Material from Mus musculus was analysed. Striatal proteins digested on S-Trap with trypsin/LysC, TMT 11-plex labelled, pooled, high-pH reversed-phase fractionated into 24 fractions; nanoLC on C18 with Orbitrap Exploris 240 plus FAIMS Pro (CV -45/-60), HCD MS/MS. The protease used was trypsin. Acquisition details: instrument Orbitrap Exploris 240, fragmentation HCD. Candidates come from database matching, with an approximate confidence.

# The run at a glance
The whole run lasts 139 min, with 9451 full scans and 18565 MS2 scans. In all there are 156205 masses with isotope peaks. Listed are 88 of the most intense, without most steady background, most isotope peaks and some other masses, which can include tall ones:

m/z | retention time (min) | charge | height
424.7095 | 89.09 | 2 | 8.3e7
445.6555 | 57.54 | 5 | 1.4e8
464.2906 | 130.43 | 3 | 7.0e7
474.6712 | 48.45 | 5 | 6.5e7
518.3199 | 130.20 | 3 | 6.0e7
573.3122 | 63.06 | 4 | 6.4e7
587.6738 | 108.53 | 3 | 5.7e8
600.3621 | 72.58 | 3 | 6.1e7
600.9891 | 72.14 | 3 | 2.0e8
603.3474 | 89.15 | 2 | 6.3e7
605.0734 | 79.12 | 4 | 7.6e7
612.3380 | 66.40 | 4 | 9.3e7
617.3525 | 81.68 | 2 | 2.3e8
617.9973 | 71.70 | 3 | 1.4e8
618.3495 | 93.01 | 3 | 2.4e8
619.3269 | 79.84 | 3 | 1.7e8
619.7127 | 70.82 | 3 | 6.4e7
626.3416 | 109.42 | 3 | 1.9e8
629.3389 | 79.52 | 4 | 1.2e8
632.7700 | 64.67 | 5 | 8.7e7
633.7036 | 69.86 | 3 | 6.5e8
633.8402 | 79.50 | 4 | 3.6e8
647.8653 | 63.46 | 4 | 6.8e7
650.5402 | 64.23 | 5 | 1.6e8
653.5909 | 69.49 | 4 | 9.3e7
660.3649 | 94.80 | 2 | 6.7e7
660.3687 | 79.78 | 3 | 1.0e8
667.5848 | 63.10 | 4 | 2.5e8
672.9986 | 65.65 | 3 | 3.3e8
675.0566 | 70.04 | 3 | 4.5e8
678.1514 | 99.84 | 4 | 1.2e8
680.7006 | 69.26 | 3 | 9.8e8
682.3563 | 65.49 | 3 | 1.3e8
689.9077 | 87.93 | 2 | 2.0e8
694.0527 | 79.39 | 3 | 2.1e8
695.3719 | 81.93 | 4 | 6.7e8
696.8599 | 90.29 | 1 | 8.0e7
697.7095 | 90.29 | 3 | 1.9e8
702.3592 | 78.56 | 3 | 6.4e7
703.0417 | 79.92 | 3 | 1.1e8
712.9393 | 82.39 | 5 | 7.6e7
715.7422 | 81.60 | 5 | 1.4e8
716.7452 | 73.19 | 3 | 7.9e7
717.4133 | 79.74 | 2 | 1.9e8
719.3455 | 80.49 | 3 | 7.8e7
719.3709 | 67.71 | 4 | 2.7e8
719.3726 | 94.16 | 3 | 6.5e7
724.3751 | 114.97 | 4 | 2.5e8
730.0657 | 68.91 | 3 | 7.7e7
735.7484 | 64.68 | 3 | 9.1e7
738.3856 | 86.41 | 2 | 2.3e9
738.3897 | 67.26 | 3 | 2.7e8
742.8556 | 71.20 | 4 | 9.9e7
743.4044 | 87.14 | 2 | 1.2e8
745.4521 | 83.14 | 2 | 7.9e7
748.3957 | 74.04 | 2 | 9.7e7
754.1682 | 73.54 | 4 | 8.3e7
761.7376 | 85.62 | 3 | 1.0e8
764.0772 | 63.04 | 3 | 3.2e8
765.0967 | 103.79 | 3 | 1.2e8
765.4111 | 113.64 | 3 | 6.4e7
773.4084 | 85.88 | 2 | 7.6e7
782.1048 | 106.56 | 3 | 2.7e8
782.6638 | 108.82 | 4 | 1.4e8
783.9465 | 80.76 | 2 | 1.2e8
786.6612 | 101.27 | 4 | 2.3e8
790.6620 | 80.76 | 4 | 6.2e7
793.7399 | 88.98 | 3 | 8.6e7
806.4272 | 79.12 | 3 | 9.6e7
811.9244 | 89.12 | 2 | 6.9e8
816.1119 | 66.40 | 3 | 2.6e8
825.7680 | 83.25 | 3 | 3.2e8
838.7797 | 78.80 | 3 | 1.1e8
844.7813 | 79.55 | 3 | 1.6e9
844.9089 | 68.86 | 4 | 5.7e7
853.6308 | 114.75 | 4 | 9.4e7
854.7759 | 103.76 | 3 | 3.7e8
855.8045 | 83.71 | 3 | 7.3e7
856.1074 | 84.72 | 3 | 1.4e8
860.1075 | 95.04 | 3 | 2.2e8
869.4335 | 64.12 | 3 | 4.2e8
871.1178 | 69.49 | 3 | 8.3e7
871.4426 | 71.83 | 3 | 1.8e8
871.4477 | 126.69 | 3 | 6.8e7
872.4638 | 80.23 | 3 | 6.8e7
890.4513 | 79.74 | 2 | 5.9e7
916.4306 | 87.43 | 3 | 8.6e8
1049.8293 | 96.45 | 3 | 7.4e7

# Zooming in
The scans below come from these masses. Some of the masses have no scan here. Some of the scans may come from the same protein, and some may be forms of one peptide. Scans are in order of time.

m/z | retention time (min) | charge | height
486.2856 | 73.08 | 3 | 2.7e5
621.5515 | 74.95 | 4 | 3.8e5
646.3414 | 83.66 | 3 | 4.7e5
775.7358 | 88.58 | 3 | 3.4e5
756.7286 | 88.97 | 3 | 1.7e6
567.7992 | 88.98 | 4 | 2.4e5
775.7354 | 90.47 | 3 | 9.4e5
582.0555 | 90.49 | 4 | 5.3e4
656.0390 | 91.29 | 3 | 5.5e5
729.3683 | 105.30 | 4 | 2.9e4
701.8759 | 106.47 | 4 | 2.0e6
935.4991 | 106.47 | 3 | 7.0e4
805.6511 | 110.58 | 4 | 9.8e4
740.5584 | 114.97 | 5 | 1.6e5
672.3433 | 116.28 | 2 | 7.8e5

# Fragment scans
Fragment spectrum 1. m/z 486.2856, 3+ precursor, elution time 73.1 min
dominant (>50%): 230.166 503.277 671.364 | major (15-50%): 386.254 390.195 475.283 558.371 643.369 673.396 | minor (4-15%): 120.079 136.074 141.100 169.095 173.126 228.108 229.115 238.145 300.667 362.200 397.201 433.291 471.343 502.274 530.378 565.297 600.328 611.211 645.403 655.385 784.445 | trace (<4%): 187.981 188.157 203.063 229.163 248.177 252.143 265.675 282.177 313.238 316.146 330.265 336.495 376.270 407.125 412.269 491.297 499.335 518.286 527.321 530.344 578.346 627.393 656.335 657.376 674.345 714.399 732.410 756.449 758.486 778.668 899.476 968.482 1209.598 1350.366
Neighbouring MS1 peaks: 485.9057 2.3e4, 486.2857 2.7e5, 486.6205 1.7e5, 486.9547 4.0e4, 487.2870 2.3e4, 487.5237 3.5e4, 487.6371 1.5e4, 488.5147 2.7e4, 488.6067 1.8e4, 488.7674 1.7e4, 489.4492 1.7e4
Putative peptide: (tmt)-C(cam)LPPDLVGK(tmt) (99%)
Protein: Ankrd35 protein (Ankrd35, A6H648)
Matched peaks: 230.17: tag ion, 503.28: b2, 390.20: b1, 475.28: a2, 600.33: b3, 362.20: a1, 433.29: y2, 376.27: y1

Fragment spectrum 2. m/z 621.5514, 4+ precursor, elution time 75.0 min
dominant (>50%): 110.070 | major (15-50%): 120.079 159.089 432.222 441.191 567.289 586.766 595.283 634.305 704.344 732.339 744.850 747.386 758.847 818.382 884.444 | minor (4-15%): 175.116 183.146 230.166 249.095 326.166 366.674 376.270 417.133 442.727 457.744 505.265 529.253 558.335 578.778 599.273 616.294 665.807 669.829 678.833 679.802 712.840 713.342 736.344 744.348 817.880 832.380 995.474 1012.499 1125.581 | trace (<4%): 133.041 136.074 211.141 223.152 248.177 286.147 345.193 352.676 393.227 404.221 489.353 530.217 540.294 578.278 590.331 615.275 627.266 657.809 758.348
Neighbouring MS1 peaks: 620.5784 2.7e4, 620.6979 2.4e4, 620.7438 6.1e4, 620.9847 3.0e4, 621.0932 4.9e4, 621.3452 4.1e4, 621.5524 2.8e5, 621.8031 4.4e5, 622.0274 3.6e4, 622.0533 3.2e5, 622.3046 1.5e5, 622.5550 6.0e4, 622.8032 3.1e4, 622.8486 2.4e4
Putative peptide: (tmt)-DSYHPLDDWIQHIETTQR (99%)
Protein: Dystonin (Dst, Q91ZU6)
Matched peaks: 110.07: H immonium, 595.28: b3, 586.77: b8++, 732.34: b4, 634.31: y5, 747.39: y6, 567.29: a3, 884.44: y7, 432.22: b2, 704.34: a4, 159.09: W immonium, 441.19: internal PLDD, 1012.50: y8, 183.15: internal PL-CO, 505.27: y4, 230.17: tag ion, 175.12: y1, 366.67: b4++, 995.47: y8-NH3, 326.17: internal PLD, 442.73: y7++, 679.80: b9++, 417.13: internal DDW, 529.25: b7++, 1125.58: y9, 736.34: b10++, 616.29: y5-H2O, 627.27: internal PLDDW, 211.14: internal PL, 345.19: b1, 286.15: y2-NH3, 530.22: internal LDDW, 404.22: y3, 136.07: Y immonium

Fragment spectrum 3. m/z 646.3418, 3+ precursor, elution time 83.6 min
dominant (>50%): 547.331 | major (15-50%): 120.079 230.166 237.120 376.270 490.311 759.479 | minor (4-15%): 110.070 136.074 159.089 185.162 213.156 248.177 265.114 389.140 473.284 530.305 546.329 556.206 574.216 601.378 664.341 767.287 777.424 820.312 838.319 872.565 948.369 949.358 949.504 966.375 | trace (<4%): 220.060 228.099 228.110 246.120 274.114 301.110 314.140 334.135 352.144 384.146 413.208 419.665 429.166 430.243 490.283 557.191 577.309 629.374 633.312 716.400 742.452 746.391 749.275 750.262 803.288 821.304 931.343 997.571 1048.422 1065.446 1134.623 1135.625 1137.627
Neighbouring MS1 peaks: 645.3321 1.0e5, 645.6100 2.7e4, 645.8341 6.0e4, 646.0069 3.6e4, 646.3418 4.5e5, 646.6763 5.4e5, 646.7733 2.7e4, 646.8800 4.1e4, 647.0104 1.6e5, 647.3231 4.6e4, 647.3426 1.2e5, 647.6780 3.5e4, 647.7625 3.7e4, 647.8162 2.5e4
Putative peptide: TYSWDNAQVLLVGNK(tmt) (80%); or TYSWDNAQVILVGNK(tmt) (20%)
I/L variants: identical fragment masses.
Protein: Ras-related protein Rab-3A (Rab3a, P63011) (or a close relative)
Matched peaks, assuming the first: 547.33: y3, 230.17: tag ion, 237.12: a2, 490.31: y2, 376.27: y1, 759.48: y5, 872.57: y6, 265.11: b2, 185.16: internal VL-CO, 136.07: Y immonium, 159.09: W immonium, 820.31: b7-H2O, 838.32: b7, 530.31: y3-NH3, 966.38: b8, 473.28: y2-NH3, 213.16: internal VL, 949.36: b8-NH3, 767.29: b6, 948.37: b8-H2O, 389.14: internal SWD, 334.14: b3-H2O, 750.26: b6-NH3, 749.28: b6-H2O, 821.30: b7-NH3, 274.11: internal SW, 429.17: internal DNAQ, 352.14: b3, 1048.42: b9-NH3, 742.45: y5-NH3, 246.12: internal SW-CO, 301.11: internal DNA, 629.37: y4-NH3, 1065.45: b9, 413.21: internal NAQV, 314.14: internal NAQ

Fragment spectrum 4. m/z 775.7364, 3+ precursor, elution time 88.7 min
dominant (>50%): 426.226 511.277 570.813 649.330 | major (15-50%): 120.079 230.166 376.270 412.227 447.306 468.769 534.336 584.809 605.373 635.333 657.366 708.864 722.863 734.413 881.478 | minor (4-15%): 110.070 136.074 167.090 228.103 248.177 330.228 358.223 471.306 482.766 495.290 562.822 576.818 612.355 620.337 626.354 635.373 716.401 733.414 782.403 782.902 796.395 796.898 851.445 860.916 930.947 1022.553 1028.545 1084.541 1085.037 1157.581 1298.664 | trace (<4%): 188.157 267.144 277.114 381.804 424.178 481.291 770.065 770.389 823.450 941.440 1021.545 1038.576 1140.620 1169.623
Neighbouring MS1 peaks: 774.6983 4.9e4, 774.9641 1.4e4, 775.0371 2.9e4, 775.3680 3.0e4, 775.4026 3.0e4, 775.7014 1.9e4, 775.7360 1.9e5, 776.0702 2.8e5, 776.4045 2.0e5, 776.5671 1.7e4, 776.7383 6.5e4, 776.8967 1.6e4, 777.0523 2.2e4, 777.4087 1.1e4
Putative peptide: (tmt)-QLADH(cam)LGFEFFEASAK(tmt) (90%)
Protein: Ras-related protein Rab-3A (Rab3a, P63011)
Matched peaks: 426.23: b5++, 649.33: b9++, 511.28: b7++, 230.17: tag ion, 605.37: y4, 534.34: y3, 584.81: b8++, 734.41: y5, 376.27: y1, 722.86: b10++, 881.48: y6, 120.08: F immonium, 447.31: y2, 657.37: b4, 1028.55: y7, 358.22: b1, 110.07: H immonium, 860.92: b12++, 1157.58: y8, 482.77: b6++, 796.90: b11++ iso1, 330.23: a1, 716.40: y5-H2O, 1022.55: b7 iso1, 851.45: b5, 796.40: b11++, 471.31: b2, 930.95: b14-H2O++, 1021.55: b7, 277.11: internal FE, 424.18: internal FEF, 823.45: a5, 770.07: p-NH3+++

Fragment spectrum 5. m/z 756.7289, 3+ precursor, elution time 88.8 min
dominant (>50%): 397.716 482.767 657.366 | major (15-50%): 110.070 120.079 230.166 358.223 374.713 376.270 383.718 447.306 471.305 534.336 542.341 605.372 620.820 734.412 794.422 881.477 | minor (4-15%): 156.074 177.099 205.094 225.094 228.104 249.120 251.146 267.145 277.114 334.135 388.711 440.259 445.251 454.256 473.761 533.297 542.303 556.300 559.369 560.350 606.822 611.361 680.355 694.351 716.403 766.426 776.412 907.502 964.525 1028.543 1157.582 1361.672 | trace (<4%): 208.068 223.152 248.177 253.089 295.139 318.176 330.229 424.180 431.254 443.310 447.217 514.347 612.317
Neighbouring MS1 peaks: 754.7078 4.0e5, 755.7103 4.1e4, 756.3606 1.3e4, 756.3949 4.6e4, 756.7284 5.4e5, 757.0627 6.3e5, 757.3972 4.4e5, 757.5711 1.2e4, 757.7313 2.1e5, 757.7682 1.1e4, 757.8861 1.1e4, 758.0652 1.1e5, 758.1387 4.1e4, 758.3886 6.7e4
Compared with scan 4, the neutral mass is about 57.02 Da lighter. The peaks in common include that scan's y1, y2, y3, y4, y5, y6, y7 and y8. Moved by the same mass, divided by the ion's charge: scan 4's b5 to 794.42, b5++ to 397.72, b6++ to 454.26, b7 to 964.53, b7++ to 482.77.
Putative peptide: (tmt)-QLADHLGFEFFEASAK(tmt) (99%)
Protein: Ras-related protein Rab-3A (Rab3a, P63011)
Matched peaks: 397.72: b5++, 657.37: b4, 482.77: b7++, 110.07: H immonium, 605.37: y4, 534.34: y3, 734.41: y5, 794.42: b5, 620.82: b9++, 542.34: b3, 120.08: F immonium, 881.48: y6, 376.27: y1, 230.17: tag ion, 447.31: y2, 471.31: b2, 358.22: b1, 454.26: b6++, 1028.54: y7, 388.71: b5-H2O++, 556.30: b8++, 776.41: b5-H2O, 473.76: b7-H2O++, 277.11: internal FE, 225.09: internal DH-CO, 716.40: y5-H2O, 249.12: internal FE-CO, 1361.67: y10, 205.09: internal GF, 177.10: internal GF-CO, 694.35: b10++, 766.43: a5, 1157.58: y8, 267.15: internal FF-CO, 445.25: b6-H2O++, 334.14: internal GFE, 251.15: internal HL, 907.50: b6, 964.53: b7, 330.23: a1, 424.18: internal FEF, 443.31: a2, 295.14: internal FF, 318.18: internal LGF, 514.35: a3, 253.09: internal DH, 447.22: internal LGFE, 223.15: internal HL-CO

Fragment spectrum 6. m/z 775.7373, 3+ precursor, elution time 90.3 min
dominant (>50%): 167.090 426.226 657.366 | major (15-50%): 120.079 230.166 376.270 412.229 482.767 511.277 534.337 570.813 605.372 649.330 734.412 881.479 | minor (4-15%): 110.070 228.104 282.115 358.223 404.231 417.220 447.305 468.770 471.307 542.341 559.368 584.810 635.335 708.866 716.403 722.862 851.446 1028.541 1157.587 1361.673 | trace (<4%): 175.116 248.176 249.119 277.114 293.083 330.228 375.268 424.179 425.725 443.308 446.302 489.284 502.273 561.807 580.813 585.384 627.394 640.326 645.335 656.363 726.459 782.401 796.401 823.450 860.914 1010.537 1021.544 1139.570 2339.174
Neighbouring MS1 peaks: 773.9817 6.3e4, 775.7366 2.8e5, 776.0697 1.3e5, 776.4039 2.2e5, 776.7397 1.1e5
Same precursor as scan 4, but 2 min later. The peaks in common include that scan's y1, y2, y3, y4, y5, y6, y7 and y8.
Putative peptide: (tmt)-QLADH(cam)LGFEFFEASAK(tmt) (90%)
Protein: Ras-related protein Rab-3A (Rab3a, P63011)
Matched peaks: 657.37: b4, 426.23: b5++, 511.28: b7++, 649.33: b9++, 605.37: y4, 734.41: y5, 230.17: tag ion, 534.34: y3, 376.27: y1, 881.48: y6, 482.77: b6++, 120.08: F immonium, 584.81: b8++, 447.31: y2, 1028.54: y7, 722.86: b10++, 417.22: b5-H2O++, 1361.67: y10, 1157.59: y8, 358.22: b1, 851.45: b5, 542.34: b3, 471.31: b2, 110.07: H immonium, 716.40: y5-H2O, 1021.54: b7, 640.33: b9-H2O++, 277.11: internal FE, 502.27: b7-H2O++, 1010.54: y7-H2O, 796.40: b11++, 249.12: internal FE-CO, 424.18: internal FEF, 330.23: a1, 1139.57: y8-H2O, 823.45: a5, 860.91: b12++, 443.31: a2

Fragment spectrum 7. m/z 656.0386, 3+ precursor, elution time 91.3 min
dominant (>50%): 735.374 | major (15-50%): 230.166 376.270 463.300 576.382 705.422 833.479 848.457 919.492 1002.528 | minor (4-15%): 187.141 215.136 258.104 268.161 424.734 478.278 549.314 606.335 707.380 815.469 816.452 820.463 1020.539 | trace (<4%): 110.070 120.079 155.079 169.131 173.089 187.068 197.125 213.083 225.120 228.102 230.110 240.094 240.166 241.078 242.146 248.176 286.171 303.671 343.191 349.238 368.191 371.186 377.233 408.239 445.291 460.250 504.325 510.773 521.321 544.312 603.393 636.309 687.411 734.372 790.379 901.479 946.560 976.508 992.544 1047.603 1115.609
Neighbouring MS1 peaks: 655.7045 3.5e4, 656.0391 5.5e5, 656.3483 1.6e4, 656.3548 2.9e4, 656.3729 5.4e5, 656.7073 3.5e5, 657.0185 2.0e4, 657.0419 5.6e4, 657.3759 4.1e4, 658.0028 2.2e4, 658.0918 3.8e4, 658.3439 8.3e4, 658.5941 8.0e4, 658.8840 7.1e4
Putative peptide: (tmt)-FTAGEIATIQELSK(tmt) (99%)
Protein: Intraflagellar transport-associated protein (Iftap, Q9CQI4)
Matched peaks: 735.37: b5, 463.30: y2, 576.38: y3, 848.46: b6, 1002.53: b8-H2O, 705.42: y4, 376.27: y1, 919.49: b7, 230.17: tag ion, 833.48: y5, 606.34: b4, 1020.54: b8, 707.38: a5, 816.45: y5-NH3, 549.31: b3, 258.10: internal QE, 478.28: b2, 268.16: internal IAT-H2O, 187.14: internal TI-CO, 820.46: a6, 815.47: y5-H2O, 215.14: internal TI, 687.41: y4-H2O, 377.23: b1, 242.15: internal IQ, 155.08: internal TA-H2O, 408.24: y5-H2O++, 230.11: internal TAG, 173.09: internal TA, 240.09: internal QE-H2O, 187.07: internal GE, 1115.61: b9-H2O, 120.08: F immonium, 371.19: internal IQE, 946.56: y6, 992.54: a8, 197.13: internal TI-H2O, 349.24: a1, 286.17: internal IAT, 1047.60: y7, 521.32: a3, 445.29: y2-H2O, 901.48: b7-H2O, 343.19: internal TIQ

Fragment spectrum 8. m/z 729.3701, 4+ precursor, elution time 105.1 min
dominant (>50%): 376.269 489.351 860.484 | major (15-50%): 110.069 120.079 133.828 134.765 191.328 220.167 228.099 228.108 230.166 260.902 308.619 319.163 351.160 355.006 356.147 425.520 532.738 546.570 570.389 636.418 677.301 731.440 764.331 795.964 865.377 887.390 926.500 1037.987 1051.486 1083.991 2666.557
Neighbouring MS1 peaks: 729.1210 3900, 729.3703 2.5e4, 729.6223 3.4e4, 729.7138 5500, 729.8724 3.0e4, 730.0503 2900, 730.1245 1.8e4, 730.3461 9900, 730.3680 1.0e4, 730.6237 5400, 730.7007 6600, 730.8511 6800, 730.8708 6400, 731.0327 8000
Putative peptide: (tmt)-DM(ox)QGSTQAMEEIVRNTELFLK(tmt) (90%)
Protein: Dystonin (Dst, Q91ZU6)
Matched peaks: 376.27: y1, 489.35: y2, 860.48: y12++, 120.08: F immonium, 677.30: b4, 636.42: y3, 865.38: b6, 795.96: y11++, 731.44: y10++, 764.33: b5, 230.17: tag ion

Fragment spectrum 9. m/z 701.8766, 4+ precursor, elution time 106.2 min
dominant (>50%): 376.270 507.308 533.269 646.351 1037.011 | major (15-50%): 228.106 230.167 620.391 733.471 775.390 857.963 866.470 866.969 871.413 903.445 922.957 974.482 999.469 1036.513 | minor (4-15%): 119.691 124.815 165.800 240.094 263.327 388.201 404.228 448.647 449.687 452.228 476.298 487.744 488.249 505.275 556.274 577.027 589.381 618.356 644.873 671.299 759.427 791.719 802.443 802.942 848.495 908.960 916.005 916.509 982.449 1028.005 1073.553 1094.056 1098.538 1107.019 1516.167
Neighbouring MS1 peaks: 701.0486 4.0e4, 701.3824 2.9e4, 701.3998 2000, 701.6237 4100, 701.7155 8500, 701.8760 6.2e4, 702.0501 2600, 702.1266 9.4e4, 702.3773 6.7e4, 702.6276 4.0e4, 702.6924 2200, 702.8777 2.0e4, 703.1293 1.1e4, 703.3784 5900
Putative peptide: (tmt)-SSEIEQAVQSLDRNGIDLLMK(tmt) (99%)
Protein: Actin-related protein 2/3 complex subunit 5-like protein (Arpc5l, Q9D898)
Matched peaks: 507.31: y2, 646.35: b4, 533.27: b3, 376.27: y1, 775.39: b5, 620.39: y3, 1036.51: b17++, 974.48: b7, 903.45: b6, 866.97: y13++ iso1, 857.96: y13-NH3++, 866.47: y13++, 230.17: tag ion, 733.47: y4, 1073.55: b8, 618.36: a4, 802.94: y12++ iso1, 1028.01: b17-NH3++, 644.87: y9++, 404.23: b2, 848.50: y5, 802.44: y12++, 505.28: a3, 916.01: y14++

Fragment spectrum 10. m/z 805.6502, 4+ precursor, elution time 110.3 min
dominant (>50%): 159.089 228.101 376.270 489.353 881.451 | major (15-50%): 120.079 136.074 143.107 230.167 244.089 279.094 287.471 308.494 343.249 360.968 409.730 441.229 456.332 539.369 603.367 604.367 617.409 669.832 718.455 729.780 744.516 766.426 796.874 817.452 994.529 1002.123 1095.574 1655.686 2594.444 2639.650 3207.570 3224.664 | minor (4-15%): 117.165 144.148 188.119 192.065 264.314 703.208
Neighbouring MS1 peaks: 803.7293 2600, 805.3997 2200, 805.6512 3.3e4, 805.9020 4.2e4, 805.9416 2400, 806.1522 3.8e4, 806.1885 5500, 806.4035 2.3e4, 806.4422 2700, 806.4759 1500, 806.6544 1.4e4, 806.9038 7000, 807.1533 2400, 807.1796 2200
Putative peptide: (tmt)-ILM(ox)YDITNEESFNAVQDWSTQIK(tmt) (90%)
Protein: Ras-related protein Rab-3A (Rab3a, P63011) (or a close relative)
Matched peaks: 376.27: y1, 881.45: b5, 489.35: y2, 159.09: W immonium, 617.41: y3, 994.53: b6, 120.08: F immonium, 817.45: b5-CH4SO, 603.37: b3, 718.46: y4, 244.09: internal NE, 456.33: b2, 136.07: Y immonium, 343.25: b1, 539.37: b3-CH4SO, 279.09: internal YD, 230.17: tag ion, 1095.57: b7, 766.43: b4

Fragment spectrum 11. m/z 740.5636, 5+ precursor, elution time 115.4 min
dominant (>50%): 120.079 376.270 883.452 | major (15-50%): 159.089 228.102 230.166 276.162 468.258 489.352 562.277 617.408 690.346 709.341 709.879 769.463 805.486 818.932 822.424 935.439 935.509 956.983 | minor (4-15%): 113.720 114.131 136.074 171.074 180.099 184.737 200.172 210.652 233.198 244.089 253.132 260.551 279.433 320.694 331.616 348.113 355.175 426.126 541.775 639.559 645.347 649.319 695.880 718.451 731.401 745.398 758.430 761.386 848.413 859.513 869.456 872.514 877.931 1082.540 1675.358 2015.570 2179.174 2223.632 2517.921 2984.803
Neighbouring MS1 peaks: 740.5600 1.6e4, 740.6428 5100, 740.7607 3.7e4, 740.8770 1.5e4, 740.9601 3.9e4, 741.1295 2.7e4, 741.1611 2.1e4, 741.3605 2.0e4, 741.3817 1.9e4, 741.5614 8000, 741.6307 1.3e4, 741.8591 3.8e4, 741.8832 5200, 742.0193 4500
Against scan 10, this peptide measures about 479.21 Da heavier. The peaks in common include scan 10's y1, y2, y3 and y4.
Putative peptide: (tmt)-GAM(ox)GFILM(ox)YDITNEESFNAVQDWSTQIK(tmt) (90%)
Protein: Ras-related protein Rab-3A (Rab3a, P63011) (or a close relative)
Matched peaks: 120.08: F immonium, 376.27: y1, 822.42: b6, 489.35: y2, 709.34: b5, 159.09: W immonium, 617.41: y3, 562.28: b4, 805.49: y5, 935.51: b7, 230.17: tag ion, 136.07: Y immonium, 718.45: y4, 758.43: b6-CH4SO, 1082.54: b8, 426.13: internal M(ox)YD, 645.35: b5-CH4SO

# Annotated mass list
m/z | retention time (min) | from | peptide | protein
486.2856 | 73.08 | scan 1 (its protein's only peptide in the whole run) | (tmt)-C(cam)LPPDLVGK(tmt) | Ankrd35 (rests on one peptide)
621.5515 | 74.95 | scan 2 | (tmt)-DSYHPLDDWIQHIETTQR | Dst
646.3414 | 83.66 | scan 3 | TYSWDNAQVLLVGNK(tmt) (I or L uncertain) | Rab3a (or a close relative)
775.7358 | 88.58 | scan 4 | (tmt)-QLADH(cam)LGFEFFEASAK(tmt) | Rab3a
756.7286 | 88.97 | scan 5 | (tmt)-QLADHLGFEFFEASAK(tmt) | Rab3a
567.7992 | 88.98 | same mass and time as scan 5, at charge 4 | (tmt)-QLADHLGFEFFEASAK(tmt) | Rab3a
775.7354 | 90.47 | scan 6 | (tmt)-QLADH(cam)LGFEFFEASAK(tmt) | Rab3a
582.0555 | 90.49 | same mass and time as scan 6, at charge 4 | (tmt)-QLADH(cam)LGFEFFEASAK(tmt) | Rab3a
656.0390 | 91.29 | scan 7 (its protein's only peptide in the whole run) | (tmt)-FTAGEIATIQELSK(tmt) | Iftap (rests on one peptide)
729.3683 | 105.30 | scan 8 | (tmt)-DM(ox)QGSTQAMEEIVRNTELFLK(tmt) | Dst
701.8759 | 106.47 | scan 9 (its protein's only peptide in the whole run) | (tmt)-SSEIEQAVQSLDRNGIDLLMK(tmt) | Arpc5l (rests on one peptide)
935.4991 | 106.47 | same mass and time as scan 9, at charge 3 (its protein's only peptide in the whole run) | (tmt)-SSEIEQAVQSLDRNGIDLLMK(tmt) | Arpc5l (rests on one peptide)
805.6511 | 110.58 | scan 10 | (tmt)-ILM(ox)YDITNEESFNAVQDWSTQIK(tmt) | Rab3a (or a close relative)
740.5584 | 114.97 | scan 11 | (tmt)-GAM(ox)GFILM(ox)YDITNEESFNAVQDWSTQIK(tmt) | Rab3a (or a close relative)
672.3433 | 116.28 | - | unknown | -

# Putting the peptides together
- Scans 2 and 8: 2 peptides of Dystonin (Dst, Q91ZU6). These scans cover residues 1296-1313 and 3618-3638 of its 7393 residues.
- Scans 3, 4, 5, 6, 10 and 11: 4 peptides of Ras-related protein Rab-3A (Rab3a, P63011). These scans cover residues 94-136 and 152-167 of its 220 residues. 3 of the peptides could also come from a close relative.